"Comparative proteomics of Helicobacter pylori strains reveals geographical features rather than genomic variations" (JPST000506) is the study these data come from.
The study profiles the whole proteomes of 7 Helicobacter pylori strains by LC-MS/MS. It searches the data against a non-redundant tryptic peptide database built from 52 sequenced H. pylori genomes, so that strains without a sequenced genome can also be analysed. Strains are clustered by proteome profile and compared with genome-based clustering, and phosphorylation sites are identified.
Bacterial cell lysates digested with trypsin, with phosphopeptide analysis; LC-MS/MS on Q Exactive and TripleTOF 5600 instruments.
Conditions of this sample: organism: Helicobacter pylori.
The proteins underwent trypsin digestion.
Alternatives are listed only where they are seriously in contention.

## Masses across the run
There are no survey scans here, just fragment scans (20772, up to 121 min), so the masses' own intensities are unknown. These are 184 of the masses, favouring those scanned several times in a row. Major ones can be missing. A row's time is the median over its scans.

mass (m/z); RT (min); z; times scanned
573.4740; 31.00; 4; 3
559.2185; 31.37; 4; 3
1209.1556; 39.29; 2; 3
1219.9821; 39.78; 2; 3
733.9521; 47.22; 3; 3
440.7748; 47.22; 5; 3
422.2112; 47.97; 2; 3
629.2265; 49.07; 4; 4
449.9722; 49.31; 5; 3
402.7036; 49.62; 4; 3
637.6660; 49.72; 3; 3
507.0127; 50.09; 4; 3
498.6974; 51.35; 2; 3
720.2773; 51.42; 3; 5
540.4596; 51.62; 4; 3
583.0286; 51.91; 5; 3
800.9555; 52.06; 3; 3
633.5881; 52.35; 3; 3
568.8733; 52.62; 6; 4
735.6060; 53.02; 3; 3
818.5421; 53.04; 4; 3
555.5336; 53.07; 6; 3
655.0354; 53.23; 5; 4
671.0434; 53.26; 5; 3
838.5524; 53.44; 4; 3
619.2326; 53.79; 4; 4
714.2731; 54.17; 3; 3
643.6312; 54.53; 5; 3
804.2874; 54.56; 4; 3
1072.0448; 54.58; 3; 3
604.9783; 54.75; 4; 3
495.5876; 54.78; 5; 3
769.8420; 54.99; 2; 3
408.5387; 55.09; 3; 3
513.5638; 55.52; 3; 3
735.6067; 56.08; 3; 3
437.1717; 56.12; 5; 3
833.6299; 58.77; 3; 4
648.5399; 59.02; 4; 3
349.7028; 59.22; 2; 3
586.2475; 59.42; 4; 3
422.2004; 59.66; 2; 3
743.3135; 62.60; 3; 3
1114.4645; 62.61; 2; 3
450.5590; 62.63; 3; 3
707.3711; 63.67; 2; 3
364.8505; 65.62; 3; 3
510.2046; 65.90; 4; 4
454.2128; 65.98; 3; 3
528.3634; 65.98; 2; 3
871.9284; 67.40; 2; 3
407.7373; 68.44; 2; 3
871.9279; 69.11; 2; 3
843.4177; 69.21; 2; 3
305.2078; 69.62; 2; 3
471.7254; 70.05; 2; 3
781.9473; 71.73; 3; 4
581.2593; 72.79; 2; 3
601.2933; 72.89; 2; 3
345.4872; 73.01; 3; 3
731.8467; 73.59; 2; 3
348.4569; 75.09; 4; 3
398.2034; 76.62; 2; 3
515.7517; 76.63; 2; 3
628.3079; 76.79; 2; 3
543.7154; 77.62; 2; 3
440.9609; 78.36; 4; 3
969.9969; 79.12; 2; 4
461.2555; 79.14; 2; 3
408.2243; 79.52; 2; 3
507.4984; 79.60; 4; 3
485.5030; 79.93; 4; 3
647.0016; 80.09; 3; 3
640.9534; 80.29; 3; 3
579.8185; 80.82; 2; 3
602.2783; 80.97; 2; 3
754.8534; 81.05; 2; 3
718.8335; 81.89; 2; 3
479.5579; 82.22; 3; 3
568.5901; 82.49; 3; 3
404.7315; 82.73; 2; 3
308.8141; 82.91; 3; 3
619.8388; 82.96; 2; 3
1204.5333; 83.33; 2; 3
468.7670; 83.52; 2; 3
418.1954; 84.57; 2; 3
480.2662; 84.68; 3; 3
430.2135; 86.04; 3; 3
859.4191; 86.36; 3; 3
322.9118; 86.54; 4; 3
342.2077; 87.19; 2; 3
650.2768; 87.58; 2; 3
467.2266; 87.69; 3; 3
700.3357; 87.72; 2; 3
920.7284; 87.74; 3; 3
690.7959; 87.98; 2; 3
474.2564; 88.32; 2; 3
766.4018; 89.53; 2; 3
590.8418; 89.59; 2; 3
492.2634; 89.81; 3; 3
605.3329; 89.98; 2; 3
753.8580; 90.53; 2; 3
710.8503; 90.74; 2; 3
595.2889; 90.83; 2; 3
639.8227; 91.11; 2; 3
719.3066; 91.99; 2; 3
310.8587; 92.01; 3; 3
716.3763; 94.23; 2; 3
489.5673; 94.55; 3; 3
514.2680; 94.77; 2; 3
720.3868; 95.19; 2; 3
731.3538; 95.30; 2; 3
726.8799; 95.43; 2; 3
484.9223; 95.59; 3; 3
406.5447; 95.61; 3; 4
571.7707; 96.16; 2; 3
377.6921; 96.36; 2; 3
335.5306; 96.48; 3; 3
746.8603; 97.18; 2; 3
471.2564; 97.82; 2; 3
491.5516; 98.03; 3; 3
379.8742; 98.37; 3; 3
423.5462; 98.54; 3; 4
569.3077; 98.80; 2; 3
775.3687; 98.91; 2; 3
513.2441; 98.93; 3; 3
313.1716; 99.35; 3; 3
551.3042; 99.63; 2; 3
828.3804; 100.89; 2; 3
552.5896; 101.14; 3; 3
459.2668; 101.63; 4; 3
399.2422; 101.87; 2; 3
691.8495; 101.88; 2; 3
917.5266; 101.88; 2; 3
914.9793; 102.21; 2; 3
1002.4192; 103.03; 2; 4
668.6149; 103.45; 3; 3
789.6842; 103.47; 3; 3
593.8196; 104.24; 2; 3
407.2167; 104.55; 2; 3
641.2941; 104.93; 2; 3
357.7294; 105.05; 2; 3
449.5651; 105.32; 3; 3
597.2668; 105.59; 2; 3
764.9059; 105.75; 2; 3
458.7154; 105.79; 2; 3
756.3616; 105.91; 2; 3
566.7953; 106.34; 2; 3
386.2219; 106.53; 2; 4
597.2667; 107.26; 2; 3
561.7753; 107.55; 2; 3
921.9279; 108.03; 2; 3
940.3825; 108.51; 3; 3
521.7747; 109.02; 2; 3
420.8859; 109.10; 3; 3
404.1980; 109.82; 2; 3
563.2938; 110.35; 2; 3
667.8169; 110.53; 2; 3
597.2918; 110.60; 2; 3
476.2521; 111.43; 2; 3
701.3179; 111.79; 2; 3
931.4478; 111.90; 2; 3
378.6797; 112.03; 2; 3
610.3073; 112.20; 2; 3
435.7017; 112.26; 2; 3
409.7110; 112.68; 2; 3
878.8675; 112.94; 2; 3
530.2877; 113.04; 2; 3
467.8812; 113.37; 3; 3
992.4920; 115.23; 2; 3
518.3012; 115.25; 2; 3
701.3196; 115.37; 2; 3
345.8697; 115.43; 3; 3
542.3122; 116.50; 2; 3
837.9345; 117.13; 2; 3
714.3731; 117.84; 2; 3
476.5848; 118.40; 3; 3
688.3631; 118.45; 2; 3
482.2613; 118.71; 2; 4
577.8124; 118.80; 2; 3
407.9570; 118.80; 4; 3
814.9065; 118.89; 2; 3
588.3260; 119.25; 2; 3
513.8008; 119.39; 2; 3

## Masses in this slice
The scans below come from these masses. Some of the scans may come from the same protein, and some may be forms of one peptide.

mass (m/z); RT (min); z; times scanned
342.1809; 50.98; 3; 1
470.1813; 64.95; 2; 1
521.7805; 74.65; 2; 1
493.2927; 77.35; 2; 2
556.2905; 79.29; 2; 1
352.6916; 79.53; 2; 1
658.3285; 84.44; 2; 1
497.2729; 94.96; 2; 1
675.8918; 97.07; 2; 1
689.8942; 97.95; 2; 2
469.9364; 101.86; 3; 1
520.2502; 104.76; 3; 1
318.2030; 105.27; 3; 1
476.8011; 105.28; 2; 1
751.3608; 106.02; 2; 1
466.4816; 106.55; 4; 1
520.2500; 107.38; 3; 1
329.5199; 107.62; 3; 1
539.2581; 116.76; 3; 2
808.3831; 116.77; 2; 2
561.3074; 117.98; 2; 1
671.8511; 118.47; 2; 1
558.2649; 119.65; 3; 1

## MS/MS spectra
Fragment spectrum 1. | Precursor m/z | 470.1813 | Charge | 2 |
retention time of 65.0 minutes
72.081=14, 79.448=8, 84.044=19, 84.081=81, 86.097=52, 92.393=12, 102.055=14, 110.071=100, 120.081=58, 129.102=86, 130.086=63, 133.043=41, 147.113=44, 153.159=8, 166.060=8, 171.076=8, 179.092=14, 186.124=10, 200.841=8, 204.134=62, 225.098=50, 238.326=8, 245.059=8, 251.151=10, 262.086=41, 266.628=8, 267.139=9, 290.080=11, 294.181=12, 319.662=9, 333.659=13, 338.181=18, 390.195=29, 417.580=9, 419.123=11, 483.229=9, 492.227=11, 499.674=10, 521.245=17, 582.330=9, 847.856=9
Hits:
1) C(+57.02)EEMGEGK, highly likely
Protein: Large ribosomal subunit assembly factor BipA (bipA, O25225)
Peak annotations:
y1-H2O: 129.102
immonium K-NH3: 84.081
y1-NH3: 130.086
y2: 204.134
y1: 147.113
a2: 262.086
a1: 133.043
y4: 390.195
immonium E-H2O: 84.044
y5: 521.245
immonium E: 102.055
b2: 290.080
b3: 419.123
y2-H2O: 186.124

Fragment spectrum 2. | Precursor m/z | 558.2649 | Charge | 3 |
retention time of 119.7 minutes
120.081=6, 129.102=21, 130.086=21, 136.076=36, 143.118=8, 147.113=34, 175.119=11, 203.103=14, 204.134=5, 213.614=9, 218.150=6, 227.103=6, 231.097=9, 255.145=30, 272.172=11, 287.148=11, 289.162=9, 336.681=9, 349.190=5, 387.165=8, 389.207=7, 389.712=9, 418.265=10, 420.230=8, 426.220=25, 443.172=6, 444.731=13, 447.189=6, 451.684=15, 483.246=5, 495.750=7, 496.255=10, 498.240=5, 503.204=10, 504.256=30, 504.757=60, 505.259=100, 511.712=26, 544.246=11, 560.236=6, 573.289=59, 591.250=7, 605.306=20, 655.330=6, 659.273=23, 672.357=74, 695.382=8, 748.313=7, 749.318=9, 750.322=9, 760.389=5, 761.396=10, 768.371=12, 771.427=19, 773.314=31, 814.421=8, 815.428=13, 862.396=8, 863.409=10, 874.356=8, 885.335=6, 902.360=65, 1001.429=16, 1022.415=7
Hits:
1) (+57.02)-SRGADDNEVVFHNR, about even
2) SRGAD(+57.02)DNEVVFHNR, less likely
The site of the modification is ambiguous.
Protein: Adenylate kinase (adk, A0A439BQM5), if the peptide is right
Peak annotations, taking the likeliest candidate:
y5: 672.357
b8: 902.360
y4: 573.289
b7: 773.314
y3: 426.220
b6: 659.273
y6: 771.427
b9: 1001.429
b8²⁺: 451.684
y4²⁺: 287.148
b5: 544.246
y1: 175.119
y5²⁺: 336.681
y2: 289.162
y3²⁺: 213.614
b7²⁺: 387.165
b8-NH3²⁺: 443.172
immonium F: 120.081
b8-NH3: 885.335
y5-NH3: 655.330

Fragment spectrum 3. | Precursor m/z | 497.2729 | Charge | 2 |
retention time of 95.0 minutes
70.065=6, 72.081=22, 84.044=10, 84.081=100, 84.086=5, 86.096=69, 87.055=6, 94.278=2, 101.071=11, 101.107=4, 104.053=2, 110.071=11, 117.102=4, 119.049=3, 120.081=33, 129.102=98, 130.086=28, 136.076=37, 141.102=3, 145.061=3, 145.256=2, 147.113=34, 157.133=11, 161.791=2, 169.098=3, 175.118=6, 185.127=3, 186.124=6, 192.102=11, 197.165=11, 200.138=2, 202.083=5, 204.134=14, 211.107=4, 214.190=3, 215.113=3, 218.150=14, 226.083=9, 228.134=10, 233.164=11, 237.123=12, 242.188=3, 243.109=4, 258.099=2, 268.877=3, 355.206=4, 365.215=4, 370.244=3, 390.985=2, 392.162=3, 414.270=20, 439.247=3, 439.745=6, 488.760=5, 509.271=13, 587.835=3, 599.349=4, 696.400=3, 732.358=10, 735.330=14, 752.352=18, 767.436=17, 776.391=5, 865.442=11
Hits:
1) KIQN(+0.98)GSFAK, almost certain
Protein: Ketol-acid reductoisomerase (NADP(+)) (ilvC, O25097)
Peak annotations:
immonium K-NH3: 84.081
y1-H2O: 129.102
immonium L/I: 86.096
y1: 147.113
immonium F: 120.081
y1-NH3: 130.086
y7: 752.352
y7-NH3: 735.330
y2: 218.150
y5: 509.271
y8: 865.442
immonium Q: 101.071
immonium Q-NH3: 84.044
precursor-NH3²⁺: 488.760
b7: 776.391
a1: 101.107
y3: 365.215
b2: 242.188
b3: 370.244
a2: 214.190
y2-H2O: 200.138

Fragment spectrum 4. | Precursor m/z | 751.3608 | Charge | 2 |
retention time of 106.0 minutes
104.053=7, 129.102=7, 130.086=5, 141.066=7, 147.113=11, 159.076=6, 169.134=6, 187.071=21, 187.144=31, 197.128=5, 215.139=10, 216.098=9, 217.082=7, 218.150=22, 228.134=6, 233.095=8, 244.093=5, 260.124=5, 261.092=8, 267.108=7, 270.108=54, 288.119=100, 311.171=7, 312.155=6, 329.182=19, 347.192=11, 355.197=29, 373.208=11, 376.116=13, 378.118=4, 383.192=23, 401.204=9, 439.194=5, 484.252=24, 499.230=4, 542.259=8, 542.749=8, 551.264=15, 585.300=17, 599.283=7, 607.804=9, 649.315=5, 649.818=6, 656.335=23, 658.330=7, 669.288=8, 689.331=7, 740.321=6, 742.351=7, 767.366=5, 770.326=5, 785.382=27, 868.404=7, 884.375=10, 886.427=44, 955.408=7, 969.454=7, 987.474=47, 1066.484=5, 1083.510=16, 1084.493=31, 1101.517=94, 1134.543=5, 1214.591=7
Hits:
1) ADTINTTEATHEAK, almost certain
Protein: Cag pathogenicity island protein (cag1, A5JGK2)
Peak annotations:
b3: 288.119
y10: 1101.517
b3-H2O: 270.108
y9: 987.474
y8: 886.427
y10-NH3: 1084.493
int. TI-CO: 187.144
y7: 785.382
y4: 484.252
b4-H2O: 383.192
y6: 656.335
y2: 218.150
b2: 187.071
y3-H2O: 329.182
y5: 585.300
y10-H2O: 1083.510
y10²⁺: 551.264
y1: 147.113
a4: 373.208
y3: 347.192
int. TI: 215.139
b4: 401.204
y11²⁺: 607.804
int. NT: 216.098
y10-NH3²⁺: 542.749
y10-H2O²⁺: 542.259
y11: 1214.591
y12²⁺: 658.330
int. DT: 217.082
precursor-H2O²⁺: 742.351
int. HE: 267.108
y1-H2O: 129.102
int. IN: 228.134
a2: 159.076
y12-NH3²⁺: 649.818
a3: 260.124
y7-H2O: 767.366
int. TI-H2O: 197.128
int. EATH: 439.194
y1-NH3: 130.086

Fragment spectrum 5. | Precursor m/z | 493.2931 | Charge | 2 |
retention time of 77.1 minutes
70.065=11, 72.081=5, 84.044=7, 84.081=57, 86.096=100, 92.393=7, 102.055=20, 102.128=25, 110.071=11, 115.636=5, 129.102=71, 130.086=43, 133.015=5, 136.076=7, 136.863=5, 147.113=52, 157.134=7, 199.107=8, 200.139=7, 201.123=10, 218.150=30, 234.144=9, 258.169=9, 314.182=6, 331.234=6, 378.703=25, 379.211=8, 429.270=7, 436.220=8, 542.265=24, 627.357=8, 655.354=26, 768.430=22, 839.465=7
Hits:
1) ERQQILAK, highly likely
Protein: ATP-dependent nuclease subunit B (HK440_02265, A0AAE7DTI2)
Peak annotations:
immonium L/I: 86.096
y1-H2O: 129.102
immonium K-NH3: 84.081
y1: 147.113
y1-NH3: 130.086
y2: 218.150
b5: 655.354
b4: 542.265
b6: 768.430
a1: 102.055
y2-NH3: 201.123
a5: 627.357
b7: 839.465
immonium E-H2O: 84.044
y2-H2O: 200.139
y3: 331.234

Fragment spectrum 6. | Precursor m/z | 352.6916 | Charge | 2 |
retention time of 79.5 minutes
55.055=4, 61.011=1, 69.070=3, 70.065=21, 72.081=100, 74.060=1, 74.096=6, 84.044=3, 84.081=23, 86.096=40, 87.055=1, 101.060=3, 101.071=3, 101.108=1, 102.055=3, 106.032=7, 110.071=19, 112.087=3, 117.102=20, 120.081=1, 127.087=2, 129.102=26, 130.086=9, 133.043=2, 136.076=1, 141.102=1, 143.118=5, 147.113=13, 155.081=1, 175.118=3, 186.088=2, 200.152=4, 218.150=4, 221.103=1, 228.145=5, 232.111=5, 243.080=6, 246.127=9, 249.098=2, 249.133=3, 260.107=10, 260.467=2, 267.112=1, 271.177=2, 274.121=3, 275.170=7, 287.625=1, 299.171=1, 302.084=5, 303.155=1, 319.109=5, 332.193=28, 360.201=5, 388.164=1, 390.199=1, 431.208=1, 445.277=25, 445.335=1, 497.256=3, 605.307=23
Hits:
1) VC(+57.02)IGGAK, highly likely
Protein: Biotin carboxylase (EGW01_02270, A0A3N5DD14)
Peak annotations:
immonium V: 72.081
immonium L/I: 86.096
y4: 332.193
y1-H2O: 129.102
y5: 445.277
immonium K-NH3: 84.081
y6: 605.307
y1: 147.113
b2: 260.107
int. C(+57.02)I-CO: 246.127
y1-NH3: 130.086
y3: 275.170
a2: 232.111
y2: 218.150
int. C(+57.02)I: 274.121
int. GGA: 186.088
immonium C(cam): 133.043
int. IGGA: 299.171
y6²⁺: 303.155
int. C(+57.02)IGG: 388.164
immonium K: 101.108

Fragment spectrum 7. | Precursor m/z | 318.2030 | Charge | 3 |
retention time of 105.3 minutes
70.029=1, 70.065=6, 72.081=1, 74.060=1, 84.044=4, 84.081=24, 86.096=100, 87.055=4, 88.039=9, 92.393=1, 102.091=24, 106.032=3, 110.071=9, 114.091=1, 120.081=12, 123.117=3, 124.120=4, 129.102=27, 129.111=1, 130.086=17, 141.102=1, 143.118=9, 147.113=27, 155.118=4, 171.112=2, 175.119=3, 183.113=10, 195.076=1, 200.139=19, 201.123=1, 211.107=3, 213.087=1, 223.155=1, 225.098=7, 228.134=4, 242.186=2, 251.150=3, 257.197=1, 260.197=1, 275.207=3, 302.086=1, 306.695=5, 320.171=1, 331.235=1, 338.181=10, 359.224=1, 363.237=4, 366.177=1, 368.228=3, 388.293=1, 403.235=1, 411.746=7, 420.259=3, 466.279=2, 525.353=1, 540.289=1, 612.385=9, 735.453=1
Hits:
1) LNLSHLKK, almost certain
Protein: GDP-mannose 4,6-dehydratase (gmd, O24885)
Peak annotations:
immonium L/I: 86.096
y1-H2O: 129.102
y1: 147.113
immonium K-NH3: 84.081
a2: 200.139
y1-NH3: 130.086
int. LS-H2O: 183.113
int. LSH: 338.181
y5: 612.385
immonium H: 110.071
y7-NH3²⁺: 411.746
int. SH: 225.098
y5²⁺: 306.695
b2: 228.134
immonium N: 87.055
y6²⁺: 363.237
b2-NH3: 211.107
int. HL: 251.150
y7²⁺: 420.259
y2: 275.207
int. SHLK: 466.279
int. LK: 242.186
y3: 388.293
y2-H2O: 257.197
int. HL-CO: 223.155
y1²⁺: 74.060
y4: 525.353
int. LSH-H2O: 320.171
int. LS: 201.123

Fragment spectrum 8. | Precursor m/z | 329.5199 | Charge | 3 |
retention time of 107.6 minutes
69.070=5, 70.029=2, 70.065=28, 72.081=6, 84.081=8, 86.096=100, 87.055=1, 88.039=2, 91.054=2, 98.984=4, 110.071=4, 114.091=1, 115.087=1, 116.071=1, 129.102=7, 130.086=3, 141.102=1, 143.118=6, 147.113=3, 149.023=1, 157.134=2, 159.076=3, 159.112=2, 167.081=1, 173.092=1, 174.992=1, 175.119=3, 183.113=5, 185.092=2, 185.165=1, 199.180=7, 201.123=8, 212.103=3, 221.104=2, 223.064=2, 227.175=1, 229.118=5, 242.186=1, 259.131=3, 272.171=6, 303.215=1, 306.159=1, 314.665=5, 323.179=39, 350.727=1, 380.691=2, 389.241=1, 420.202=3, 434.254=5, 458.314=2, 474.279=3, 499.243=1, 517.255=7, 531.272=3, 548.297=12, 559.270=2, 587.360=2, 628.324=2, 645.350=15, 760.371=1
Hits:
1) ILDPNMRK, almost certain
Protein: Large ribosomal subunit assembly factor BipA (bipA, O25225)
Peak annotations:
immonium L/I: 86.096
y5²⁺: 323.179
immonium P: 70.065
y5: 645.350
y4: 548.297
immonium K-NH3: 84.081
int. LD-CO: 201.123
a2: 199.180
y1-H2O: 129.102
int. LD: 229.118
y5-NH3²⁺: 314.665
y3: 434.254
y1: 147.113
y4-NH3: 531.272
int. PN: 212.103
y1-NH3: 130.086
y6²⁺: 380.691
immonium D: 88.039
y5-NH3: 628.324
immonium N: 87.055
y6: 760.371
y2: 303.215
int. PNMR: 499.243
b2: 227.175

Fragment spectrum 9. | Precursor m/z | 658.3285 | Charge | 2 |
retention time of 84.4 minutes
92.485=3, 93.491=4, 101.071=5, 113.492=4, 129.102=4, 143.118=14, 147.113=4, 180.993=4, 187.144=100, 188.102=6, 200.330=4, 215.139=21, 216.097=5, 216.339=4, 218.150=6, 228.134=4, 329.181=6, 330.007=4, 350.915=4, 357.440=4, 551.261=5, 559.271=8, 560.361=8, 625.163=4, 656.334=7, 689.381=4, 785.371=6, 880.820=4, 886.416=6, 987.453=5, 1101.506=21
Relative to scan 4, the neutral mass is about 186.06 Da lighter. The peaks in common include scan 4's y1, y2, y6, y7, y8, y10 and y10²⁺. Shifted by that mass: that scan's b4 to 215.139 (b2 here).
Hits:
1) TINTTEATHEAK, almost certain
Protein: Cag pathogenicity island protein (cag1, A5JGK2)
Peak annotations:
a2: 187.144
y10: 1101.506
b2: 215.139
y6: 656.334
y7: 785.371
y8: 886.416
b3: 329.181
y2: 218.150
int. NT-CO: 188.102
y10²⁺: 551.261
int. NT: 216.097
int. IN: 228.134
y1-H2O: 129.102
y1: 147.113

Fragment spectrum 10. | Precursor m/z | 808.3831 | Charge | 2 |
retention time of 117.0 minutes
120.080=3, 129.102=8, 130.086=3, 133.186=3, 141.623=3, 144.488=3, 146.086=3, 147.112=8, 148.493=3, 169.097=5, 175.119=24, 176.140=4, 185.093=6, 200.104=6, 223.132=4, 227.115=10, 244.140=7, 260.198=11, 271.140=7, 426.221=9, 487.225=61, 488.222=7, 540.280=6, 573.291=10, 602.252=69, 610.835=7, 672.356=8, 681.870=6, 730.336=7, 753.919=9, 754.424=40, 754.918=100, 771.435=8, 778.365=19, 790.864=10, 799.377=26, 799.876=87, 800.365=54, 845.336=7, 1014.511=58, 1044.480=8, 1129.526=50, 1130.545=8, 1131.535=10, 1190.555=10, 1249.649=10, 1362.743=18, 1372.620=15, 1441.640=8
Hits:
1) SRGADDNEVVFHNR, almost certain
Protein: Adenylate kinase (adk, A0A439BQM5)
Peak annotations:
precursor-NH3²⁺: 799.876
b6: 602.252
b5: 487.225
y8: 1014.511
precursor-H2O²⁺: 799.377
y1: 175.119
y12: 1372.620
y4: 573.291
b2-NH3: 227.115
y3: 426.221
b13: 1441.640
y5: 672.356
b2: 244.140
b8: 845.336
immonium F: 120.080

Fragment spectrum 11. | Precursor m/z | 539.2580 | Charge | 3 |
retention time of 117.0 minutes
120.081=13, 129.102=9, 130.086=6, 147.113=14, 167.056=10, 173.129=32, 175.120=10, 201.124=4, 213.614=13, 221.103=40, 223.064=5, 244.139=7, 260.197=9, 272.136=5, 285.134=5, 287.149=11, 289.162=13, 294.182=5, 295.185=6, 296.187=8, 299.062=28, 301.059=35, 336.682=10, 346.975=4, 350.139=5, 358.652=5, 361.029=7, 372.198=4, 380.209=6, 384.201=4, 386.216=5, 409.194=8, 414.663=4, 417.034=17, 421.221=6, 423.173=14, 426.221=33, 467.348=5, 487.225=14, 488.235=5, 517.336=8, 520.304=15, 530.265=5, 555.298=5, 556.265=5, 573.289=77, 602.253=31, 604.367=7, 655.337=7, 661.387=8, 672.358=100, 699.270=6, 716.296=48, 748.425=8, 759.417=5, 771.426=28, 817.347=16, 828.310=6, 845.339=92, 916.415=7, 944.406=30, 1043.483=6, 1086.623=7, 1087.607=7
Same neutral mass as scan 10, at another charge and at about the same time. Recurring here: scan 10's b2, b5, b6, b8, y1, y3, y4 and y5.
Hits:
1) SRGADDNEVVFHNR, almost certain
Protein: Adenylate kinase (adk, A0A439BQM5)
Peak annotations:
y5: 672.358
b8: 845.339
y4: 573.289
b7: 716.296
y3: 426.221
b6: 602.253
b9: 944.406
y6: 771.426
a8: 817.347
b5: 487.225
b8²⁺: 423.173
immonium F: 120.081
y3²⁺: 213.614
y2: 289.162
y4²⁺: 287.149
y1: 175.120
y5²⁺: 336.682
y3-NH3: 409.194
a9: 916.415
b2: 244.139
y5-NH3: 655.337
b10: 1043.483
b7-NH3: 699.270
b8-NH3: 828.310
y4-NH3: 556.265
y6²⁺: 386.216
y2-NH3: 272.136
b7-NH3²⁺: 350.139
int. FH: 285.134
b7²⁺: 358.652
b4: 372.198
int. VFH: 384.201
b8-NH3²⁺: 414.663

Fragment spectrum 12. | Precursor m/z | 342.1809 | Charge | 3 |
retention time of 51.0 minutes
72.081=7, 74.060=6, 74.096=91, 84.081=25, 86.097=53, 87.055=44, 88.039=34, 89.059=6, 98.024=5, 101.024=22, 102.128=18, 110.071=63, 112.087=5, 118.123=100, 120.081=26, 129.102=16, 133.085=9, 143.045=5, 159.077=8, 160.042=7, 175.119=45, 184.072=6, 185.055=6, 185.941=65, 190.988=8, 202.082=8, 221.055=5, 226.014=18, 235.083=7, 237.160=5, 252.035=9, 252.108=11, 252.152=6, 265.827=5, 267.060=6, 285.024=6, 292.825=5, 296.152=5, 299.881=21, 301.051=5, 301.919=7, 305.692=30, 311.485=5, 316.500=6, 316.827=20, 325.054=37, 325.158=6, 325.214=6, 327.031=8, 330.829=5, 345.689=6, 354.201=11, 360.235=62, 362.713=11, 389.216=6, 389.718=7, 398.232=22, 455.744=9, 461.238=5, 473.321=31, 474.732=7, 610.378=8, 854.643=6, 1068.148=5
Hits:
1) NDANHIGKR, almost certain
Protein: Small ribosomal subunit protein bS1 (rpsA, P56008)
Peak annotations:
immonium H: 110.071
y3: 360.235
immonium L/I: 86.097
y1: 175.119
a1: 87.055
immonium D: 88.039
y4: 473.321
y5²⁺: 305.692
immonium K-NH3: 84.081
y7²⁺: 398.232
y6²⁺: 362.713
y6-NH3²⁺: 354.201
y8²⁺: 455.744
y5: 610.378
a2: 202.082
y7-NH3²⁺: 389.718
y4²⁺: 237.160
immonium R-NH3: 112.087

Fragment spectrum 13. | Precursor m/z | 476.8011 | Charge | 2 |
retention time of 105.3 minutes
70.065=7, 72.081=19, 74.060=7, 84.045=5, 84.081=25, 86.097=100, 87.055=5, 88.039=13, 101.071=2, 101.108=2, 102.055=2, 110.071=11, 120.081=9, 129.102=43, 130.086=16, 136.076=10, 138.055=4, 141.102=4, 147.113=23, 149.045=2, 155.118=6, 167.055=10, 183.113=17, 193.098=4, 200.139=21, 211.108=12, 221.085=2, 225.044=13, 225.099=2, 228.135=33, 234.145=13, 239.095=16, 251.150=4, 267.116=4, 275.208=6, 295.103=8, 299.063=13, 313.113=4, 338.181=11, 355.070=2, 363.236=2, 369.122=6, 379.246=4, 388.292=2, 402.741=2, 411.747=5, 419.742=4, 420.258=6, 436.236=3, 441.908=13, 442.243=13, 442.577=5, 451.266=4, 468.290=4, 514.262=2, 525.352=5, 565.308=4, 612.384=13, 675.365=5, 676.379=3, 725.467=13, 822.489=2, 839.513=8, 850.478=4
The same neutral mass as scan 7, at another charge and at about the same time. Shared peaks include that scan's b2, y1, y2, y3, y4, y5, y6²⁺ and y7²⁺.
Hits:
1) LNLSHLKK, almost certain
Protein: GDP-mannose 4,6-dehydratase (gmd, O24885)
Peak annotations:
immonium L/I: 86.097
y1-H2O: 129.102
b2: 228.135
immonium K-NH3: 84.081
y1: 147.113
a2: 200.139
y1-NH3: 130.086
y6: 725.467
y5: 612.384
b2-NH3: 211.108
int. LSH: 338.181
immonium H: 110.071
y7: 839.513
y7²⁺: 420.258
y2: 275.208
immonium N: 87.055
y7-NH3²⁺: 411.747
y4: 525.352
int. HL: 251.150
b5: 565.308
precursor-NH3²⁺: 468.290
int. LSHL: 451.266
int. HLK: 379.246
y7-NH3: 822.489
y3: 388.292
int. SH: 225.099
y6²⁺: 363.236
immonium K: 101.108

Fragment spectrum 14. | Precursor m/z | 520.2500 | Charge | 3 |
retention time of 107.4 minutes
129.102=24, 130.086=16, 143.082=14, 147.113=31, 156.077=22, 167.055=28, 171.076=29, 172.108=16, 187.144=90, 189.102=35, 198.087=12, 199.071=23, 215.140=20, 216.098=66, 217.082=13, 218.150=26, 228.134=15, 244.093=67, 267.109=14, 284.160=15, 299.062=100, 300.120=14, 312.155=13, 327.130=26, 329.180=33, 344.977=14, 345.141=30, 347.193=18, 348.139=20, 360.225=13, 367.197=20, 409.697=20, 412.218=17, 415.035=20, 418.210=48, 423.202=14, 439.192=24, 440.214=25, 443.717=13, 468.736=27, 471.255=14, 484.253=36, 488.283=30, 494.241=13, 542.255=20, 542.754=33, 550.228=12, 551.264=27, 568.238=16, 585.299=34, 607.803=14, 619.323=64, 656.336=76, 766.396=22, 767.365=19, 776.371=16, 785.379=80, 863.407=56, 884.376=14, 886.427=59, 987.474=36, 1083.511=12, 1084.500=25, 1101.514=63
Relative to scan 4, the neutral mass is about 57.02 Da heavier. Recurring here: that scan's y5, y6, y7, y8, y9, y10, y10²⁺ and y11²⁺. Shifted by that mass: that scan's b2 to 244.093, b3 to 345.141.
Hits:
1) (+57.02)-ADTINTTEATHEAK, more likely than not
2) AD(+57.02)TINTTEATHEAK, less likely
The site of the modification is ambiguous.
Protein: Cag pathogenicity island protein (cag1, A5JGK2), if the peptide is right
Peak annotations, taking the likeliest candidate:
int. TI-CO: 187.144
y7: 785.379
y6: 656.336
b2: 244.093
a2: 216.098
y10: 1101.514
y8: 886.427
y4: 484.253
y9: 987.474
y5: 585.299
y3-H2O: 329.180
y10-NH3²⁺: 542.754
y1: 147.113
b3: 345.141
y10²⁺: 551.264
b3-H2O: 327.130
y2: 218.150
b4-H2O: 440.214
y10-NH3: 1084.500
int. EATH: 439.192
y1-H2O: 129.102
int. DT-H2O: 199.071
int. TI: 215.140
y10-H2O²⁺: 542.255
y7-H2O: 767.365
y3: 347.193
y1-NH3: 130.086
int. IN: 228.134
int. HE: 267.109
y11²⁺: 607.803
y9²⁺: 494.241
int. DT: 217.082
y8²⁺: 443.717
y10-H2O: 1083.511

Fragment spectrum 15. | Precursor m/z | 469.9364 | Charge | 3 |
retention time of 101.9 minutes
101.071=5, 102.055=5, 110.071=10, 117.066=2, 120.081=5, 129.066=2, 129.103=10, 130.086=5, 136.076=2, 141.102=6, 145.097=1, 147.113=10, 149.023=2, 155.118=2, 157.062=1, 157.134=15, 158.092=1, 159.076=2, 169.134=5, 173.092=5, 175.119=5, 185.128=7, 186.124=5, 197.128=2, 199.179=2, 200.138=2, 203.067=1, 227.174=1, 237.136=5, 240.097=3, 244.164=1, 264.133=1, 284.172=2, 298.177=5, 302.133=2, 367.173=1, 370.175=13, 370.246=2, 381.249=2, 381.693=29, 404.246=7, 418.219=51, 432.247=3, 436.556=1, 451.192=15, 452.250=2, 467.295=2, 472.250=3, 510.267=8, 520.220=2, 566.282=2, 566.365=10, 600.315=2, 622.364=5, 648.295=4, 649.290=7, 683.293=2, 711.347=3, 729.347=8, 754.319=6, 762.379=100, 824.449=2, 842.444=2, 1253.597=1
Hits:
1) (+57.02)-KIAPVIEQTSHK, about even
2) K(+57.02)IAPVIEQTSHK, less likely
The site of the modification is ambiguous.
Protein: Beta sliding clamp (dnaN, A0A238GUR1)
Peak annotations, taking the likeliest candidate:
y1-H2O: 129.103
immonium H: 110.071
y1: 147.113
b5: 566.365
y6: 729.347
b2-H2O²⁺: 141.102
y1-NH3: 130.086
immonium E: 102.055
immonium Q: 101.071
b1: 186.124
y6-H2O: 711.347
y4: 472.250
b3: 370.246
y5: 600.315
y2: 284.172
b4: 467.295
y7: 842.444

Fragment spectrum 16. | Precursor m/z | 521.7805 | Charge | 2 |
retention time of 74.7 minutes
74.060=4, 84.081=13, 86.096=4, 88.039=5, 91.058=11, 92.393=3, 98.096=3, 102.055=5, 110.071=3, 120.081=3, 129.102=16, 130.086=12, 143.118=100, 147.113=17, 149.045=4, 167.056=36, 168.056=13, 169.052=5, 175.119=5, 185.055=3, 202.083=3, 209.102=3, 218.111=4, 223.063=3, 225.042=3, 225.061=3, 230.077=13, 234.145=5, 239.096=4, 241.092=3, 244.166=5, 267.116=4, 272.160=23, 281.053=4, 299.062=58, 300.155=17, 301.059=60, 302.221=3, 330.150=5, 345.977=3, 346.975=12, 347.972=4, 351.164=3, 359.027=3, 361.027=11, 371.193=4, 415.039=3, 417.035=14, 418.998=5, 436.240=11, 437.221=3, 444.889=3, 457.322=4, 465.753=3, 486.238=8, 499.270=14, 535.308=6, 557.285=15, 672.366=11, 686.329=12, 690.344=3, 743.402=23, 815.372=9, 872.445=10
Hits: not identified

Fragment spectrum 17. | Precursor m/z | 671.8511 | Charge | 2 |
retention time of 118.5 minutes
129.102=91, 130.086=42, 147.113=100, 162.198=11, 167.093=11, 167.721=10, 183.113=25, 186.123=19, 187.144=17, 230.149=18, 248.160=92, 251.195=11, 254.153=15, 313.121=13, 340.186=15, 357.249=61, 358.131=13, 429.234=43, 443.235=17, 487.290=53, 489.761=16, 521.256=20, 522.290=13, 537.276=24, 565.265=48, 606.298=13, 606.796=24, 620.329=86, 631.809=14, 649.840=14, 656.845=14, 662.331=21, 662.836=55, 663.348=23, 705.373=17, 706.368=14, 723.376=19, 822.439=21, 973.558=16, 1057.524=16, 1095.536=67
Hits:
1) (+57.02)-HQTLSVVGTDTK, less likely
2) H(+57.02)QTLSVVGTDTK, less likely
The site of the modification is ambiguous.
Protein: Beta sliding clamp (dnaN, A0A238GUR1), if the peptide is right
Peak annotations, taking the likeliest candidate:
y1: 147.113
y2: 248.160
y1-H2O: 129.102
y6: 620.329
b10: 1095.536
precursor-H2O²⁺: 662.836
y1-NH3: 130.086
b4: 537.276
b7: 822.439
y5: 521.256
b6: 723.376
y2-H2O: 230.149
b6-H2O: 705.373
b5-H2O: 606.298
a1: 167.093

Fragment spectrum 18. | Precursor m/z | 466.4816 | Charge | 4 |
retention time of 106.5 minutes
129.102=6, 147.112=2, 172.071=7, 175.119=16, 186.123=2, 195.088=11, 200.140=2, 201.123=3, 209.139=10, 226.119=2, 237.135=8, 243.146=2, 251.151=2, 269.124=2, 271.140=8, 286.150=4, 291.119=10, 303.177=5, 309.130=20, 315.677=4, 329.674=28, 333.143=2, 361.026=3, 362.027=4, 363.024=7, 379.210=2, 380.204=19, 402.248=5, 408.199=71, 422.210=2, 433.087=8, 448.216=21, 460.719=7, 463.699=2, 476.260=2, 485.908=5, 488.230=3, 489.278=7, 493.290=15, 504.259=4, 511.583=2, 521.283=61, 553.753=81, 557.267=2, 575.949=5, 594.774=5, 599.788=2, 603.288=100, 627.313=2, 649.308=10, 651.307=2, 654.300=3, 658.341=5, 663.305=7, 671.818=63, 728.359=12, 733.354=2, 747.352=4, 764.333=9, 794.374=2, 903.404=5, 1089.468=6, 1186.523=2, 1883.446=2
Hits:
1) HGNVIHVGERDC(+57.02)SVQR, almost certain
Protein: Biotin carboxylase (EGW01_02270, A0A3N5DD14)
Peak annotations:
y10²⁺: 603.288
y9²⁺: 553.753
b4: 408.199
y11²⁺: 671.818
b5: 521.283
b6²⁺: 329.674
y11³⁺: 448.216
b3: 309.130
a4: 380.204
y1: 175.119
a5: 493.290
y12²⁺: 728.359
b2: 195.088
b3-H2O: 291.119
int. HV-CO: 209.139
y5: 649.308
y6: 764.333
int. HV: 237.135
int. GNV: 271.140
int. GN: 172.071
y11-NH3²⁺: 663.305
y4: 489.278
y7²⁺: 460.719
y9-NH3: 1089.468
y15³⁺: 575.949
y10-NH3²⁺: 594.774
y2: 303.177
b6: 658.341
y3: 402.248
y7-NH3: 903.404
y12³⁺: 485.908
b5-NH3: 504.259
y2-NH3: 286.150
int. IH: 251.151
b7²⁺: 379.210

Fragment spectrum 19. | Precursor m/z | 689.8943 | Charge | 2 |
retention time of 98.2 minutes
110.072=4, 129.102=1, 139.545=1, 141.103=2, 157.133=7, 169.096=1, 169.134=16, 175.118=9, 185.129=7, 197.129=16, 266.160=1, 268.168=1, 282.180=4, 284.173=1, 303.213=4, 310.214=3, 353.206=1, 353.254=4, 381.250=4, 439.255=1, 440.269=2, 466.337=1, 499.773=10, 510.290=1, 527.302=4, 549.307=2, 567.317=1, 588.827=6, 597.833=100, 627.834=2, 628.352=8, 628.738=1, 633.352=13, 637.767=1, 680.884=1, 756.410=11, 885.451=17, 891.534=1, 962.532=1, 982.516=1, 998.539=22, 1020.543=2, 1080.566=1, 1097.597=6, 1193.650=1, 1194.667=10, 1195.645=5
Hits:
1) IAPVIEQTSHKR, almost certain
Protein: Beta sliding clamp (dnaN, A0A238GUR1)
Peak annotations:
y10²⁺: 597.833
y8: 998.539
y7: 885.451
int. PV: 197.129
int. PV-CO: 169.134
y11²⁺: 633.352
y6: 756.410
y8²⁺: 499.773
y10: 1194.667
y1: 175.118
y5: 628.352
a2: 157.133
b2: 185.129
y9: 1097.597
y10-H2O²⁺: 588.827
a4: 353.254
immonium H: 110.072
y2: 303.213
b3: 282.180
y4: 527.302
b4: 381.250
int. PVI: 310.214
int. AP-CO: 141.103
y9²⁺: 549.307
y3: 440.269
y9-NH3: 1080.566
int. PVIEQ: 567.317
precursor-H2O²⁺: 680.884
int. PVIE: 439.255
int. AP: 169.096
int. HK: 266.160
int. APV: 268.168

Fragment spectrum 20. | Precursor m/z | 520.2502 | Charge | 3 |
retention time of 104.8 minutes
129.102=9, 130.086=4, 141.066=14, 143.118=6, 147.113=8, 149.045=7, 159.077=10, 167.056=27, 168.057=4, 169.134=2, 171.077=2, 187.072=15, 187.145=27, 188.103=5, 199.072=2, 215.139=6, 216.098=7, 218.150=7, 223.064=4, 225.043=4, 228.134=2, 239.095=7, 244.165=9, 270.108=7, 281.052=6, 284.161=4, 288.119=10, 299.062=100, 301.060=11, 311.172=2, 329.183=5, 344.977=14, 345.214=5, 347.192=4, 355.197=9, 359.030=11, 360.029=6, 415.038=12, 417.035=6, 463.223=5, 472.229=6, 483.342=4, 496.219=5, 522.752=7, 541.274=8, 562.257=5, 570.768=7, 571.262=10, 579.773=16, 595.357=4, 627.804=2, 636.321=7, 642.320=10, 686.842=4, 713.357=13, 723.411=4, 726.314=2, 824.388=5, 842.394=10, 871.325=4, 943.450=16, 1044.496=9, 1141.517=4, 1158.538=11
Relative to scan 4, the neutral mass is about 57.02 Da heavier. Shared peaks include scan 4's b2, b3, y1, y2 and y3. Shifted by that mass: that scan's y4 to 541.274, y5 to 642.320, y6 to 713.357, y7 to 842.394, y8 to 943.450.
Hits:
1) ADTINTTEATH(+57.02)EAK, highly likely
Protein: Cag pathogenicity island protein (cag1, A5JGK2)
Peak annotations:
y10²⁺: 579.773
y8: 943.450
b2: 187.072
y6: 713.357
y10: 1158.538
y10-NH3²⁺: 571.262
a2: 159.077
b3: 288.119
y5: 642.320
y7: 842.394
y1-H2O: 129.102
y9: 1044.496
y4: 541.274
y1: 147.113
y9²⁺: 522.752
y2: 218.150
y11²⁺: 636.321
b3-H2O: 270.108
y10-H2O²⁺: 570.768
y8²⁺: 472.229
int. EATH(+57.02): 496.219
y7-H2O: 824.388
y3-H2O: 329.183
y8-H2O²⁺: 463.223
y12²⁺: 686.842
y3: 347.192
y10-NH3: 1141.517
y1-NH3: 130.086
y11-NH3²⁺: 627.804

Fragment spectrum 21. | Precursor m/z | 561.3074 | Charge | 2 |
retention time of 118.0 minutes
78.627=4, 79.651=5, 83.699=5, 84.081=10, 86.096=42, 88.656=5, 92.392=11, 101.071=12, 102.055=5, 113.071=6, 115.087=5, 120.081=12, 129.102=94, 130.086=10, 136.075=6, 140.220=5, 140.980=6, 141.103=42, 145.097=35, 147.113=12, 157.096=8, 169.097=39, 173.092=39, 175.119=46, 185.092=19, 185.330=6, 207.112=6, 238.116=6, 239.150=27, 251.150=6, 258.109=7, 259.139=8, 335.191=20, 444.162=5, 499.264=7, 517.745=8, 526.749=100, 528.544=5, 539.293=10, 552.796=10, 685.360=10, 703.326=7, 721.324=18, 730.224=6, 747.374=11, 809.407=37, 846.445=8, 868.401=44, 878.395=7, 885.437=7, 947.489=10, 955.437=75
Hits:
1) (+57.02)-VRGETFVTR, about even
2) VRGE(+57.02)TFVTR, less likely
The site of the modification is ambiguous.
Protein: GDP-mannose 4,6-dehydratase (gmd, O24885), if the peptide is right
Peak annotations, taking the likeliest candidate:
a1: 129.102
y1: 175.119
y7: 809.407
immonium F: 120.081
b6: 747.374
precursor-NH3²⁺: 552.796
b8: 947.489
b1: 157.096
b7: 846.445
y2-NH3: 259.139
b4: 499.264
immonium E: 102.055

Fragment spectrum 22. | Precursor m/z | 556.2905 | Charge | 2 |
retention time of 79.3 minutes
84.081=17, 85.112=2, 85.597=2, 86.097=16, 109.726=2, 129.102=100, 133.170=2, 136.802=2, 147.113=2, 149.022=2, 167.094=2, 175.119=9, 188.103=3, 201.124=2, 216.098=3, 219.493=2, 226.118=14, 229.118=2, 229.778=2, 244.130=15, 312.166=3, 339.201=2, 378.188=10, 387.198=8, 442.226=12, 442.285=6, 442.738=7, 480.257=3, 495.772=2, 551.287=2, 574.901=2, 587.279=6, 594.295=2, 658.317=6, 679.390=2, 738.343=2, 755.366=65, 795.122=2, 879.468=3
Hits:
1) IDKPAAEPDR, almost certain
Protein: Large ribosomal subunit assembly factor BipA (bipA, O25225)
Peak annotations:
y7: 755.366
immonium K-NH3: 84.081
immonium L/I: 86.097
y7²⁺: 378.188
y1: 175.119
y3: 387.198
y5: 587.279
y6: 658.317
a2: 201.124
b2: 229.118
b3-H2O: 339.201
y7-NH3: 738.343

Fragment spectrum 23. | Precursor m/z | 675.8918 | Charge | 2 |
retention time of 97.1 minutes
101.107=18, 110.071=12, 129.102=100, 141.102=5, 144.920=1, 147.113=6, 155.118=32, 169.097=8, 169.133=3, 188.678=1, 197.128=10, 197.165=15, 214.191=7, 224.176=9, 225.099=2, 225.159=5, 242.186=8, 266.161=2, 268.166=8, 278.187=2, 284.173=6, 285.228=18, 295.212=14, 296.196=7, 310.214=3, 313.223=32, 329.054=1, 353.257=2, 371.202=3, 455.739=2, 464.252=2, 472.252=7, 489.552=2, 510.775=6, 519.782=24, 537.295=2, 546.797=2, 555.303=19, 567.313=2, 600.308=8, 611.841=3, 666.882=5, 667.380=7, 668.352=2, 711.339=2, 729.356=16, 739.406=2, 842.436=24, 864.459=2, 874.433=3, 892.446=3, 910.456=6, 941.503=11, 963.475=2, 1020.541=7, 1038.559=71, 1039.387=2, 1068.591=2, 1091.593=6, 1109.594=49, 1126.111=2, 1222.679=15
Hits:
1) KIAPVIEQTSHK, almost certain
Protein: Beta sliding clamp (dnaN, A0A238GUR1)
Peak annotations:
y1-H2O: 129.102
y9: 1038.559
y10: 1109.594
b3: 313.223
y7: 842.436
y9²⁺: 519.782
y10²⁺: 555.303
a1: 101.107
a3: 285.228
y6: 729.356
y11: 1222.679
b3-H2O: 295.212
immonium H: 110.071
y8: 941.503
int. PV: 197.128
b2-H2O: 224.176
y5: 600.308
b2: 242.186
int. APV: 268.166
int. AP: 169.097
y9-H2O: 1020.541
precursor-NH3²⁺: 667.380
y4: 472.252
b3-NH3: 296.196
a2: 214.191
y1: 147.113
y2: 284.173
y9-H2O²⁺: 510.775
y10-H2O: 1091.593
precursor-H2O²⁺: 666.882
int. AP-CO: 141.102
b2-NH3: 225.159
int. PV-CO: 169.133
y11²⁺: 611.841
int. PVI: 310.214
y3: 371.202
y6-H2O: 711.339
int. SH: 225.099
y2-H2O: 266.161
int. PVIEQ: 567.313

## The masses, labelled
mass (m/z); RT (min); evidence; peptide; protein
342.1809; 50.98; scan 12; NDANHIGKR; rpsA
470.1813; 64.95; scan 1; C(+57.02)EEMGEGK; bipA
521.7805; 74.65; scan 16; not assigned; -
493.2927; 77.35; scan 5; ERQQILAK; ATP-dependent nuclease subunit B (A0AAE7DTI2)
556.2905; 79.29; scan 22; IDKPAAEPDR; bipA
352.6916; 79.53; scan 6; VC(+57.02)IGGAK; Biotin carboxylase (A0A3N5DD14)
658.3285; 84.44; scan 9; TINTTEATHEAK; cag1
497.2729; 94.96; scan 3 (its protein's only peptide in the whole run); KIQN(+0.98)GSFAK; ilvC (rests on one peptide)
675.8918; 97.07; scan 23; KIAPVIEQTSHK; dnaN
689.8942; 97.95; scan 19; IAPVIEQTSHKR; dnaN
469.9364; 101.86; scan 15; (+57.02)-KIAPVIEQTSHK (site uncertain); dnaN
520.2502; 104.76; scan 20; ADTINTTEATH(+57.02)EAK; cag1
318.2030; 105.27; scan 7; LNLSHLKK; gmd
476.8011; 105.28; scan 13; LNLSHLKK; gmd
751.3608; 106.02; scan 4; ADTINTTEATHEAK; cag1
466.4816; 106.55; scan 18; HGNVIHVGERDC(+57.02)SVQR; Biotin carboxylase (A0A3N5DD14)
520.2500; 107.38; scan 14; (+57.02)-ADTINTTEATHEAK (uncertain); cag1, if the peptide is right
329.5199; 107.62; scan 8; ILDPNMRK; bipA
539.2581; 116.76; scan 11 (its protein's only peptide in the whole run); SRGADDNEVVFHNR; adk (rests on one peptide)
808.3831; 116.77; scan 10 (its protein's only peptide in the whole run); SRGADDNEVVFHNR; adk (rests on one peptide)
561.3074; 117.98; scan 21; (+57.02)-VRGETFVTR (uncertain); gmd, if the peptide is right
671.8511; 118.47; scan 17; (+57.02)-HQTLSVVGTDTK (only a guess); dnaN, if the peptide is right
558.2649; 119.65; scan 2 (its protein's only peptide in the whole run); (+57.02)-SRGADDNEVVFHNR (uncertain); adk, if the peptide is right (rests on one peptide)

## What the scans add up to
- Scans 1, 8 and 22: 3 peptides of Large ribosomal subunit assembly factor BipA (bipA, O25225). These scans cover residues 129-138, 346-353 and 588-595 of its 599 residues.
- Scans 4, 9 and 20: 2 peptides of Cag pathogenicity island protein (cag1, A5JGK2). These scans cover residues 2-15 of its 115 residues. Scan 14 may belong here too.
- Scans 6 and 18: 2 peptides of Biotin carboxylase (EGW01_02270, A0A3N5DD14). These scans cover residues 63-69 and 232-247 of its 458 residues.
- Scans 15, 19 and 23: 2 peptides of Beta sliding clamp (dnaN, A0A238GUR1). These scans cover residues 140-152 of its 374 residues. Scan 17 may belong here too.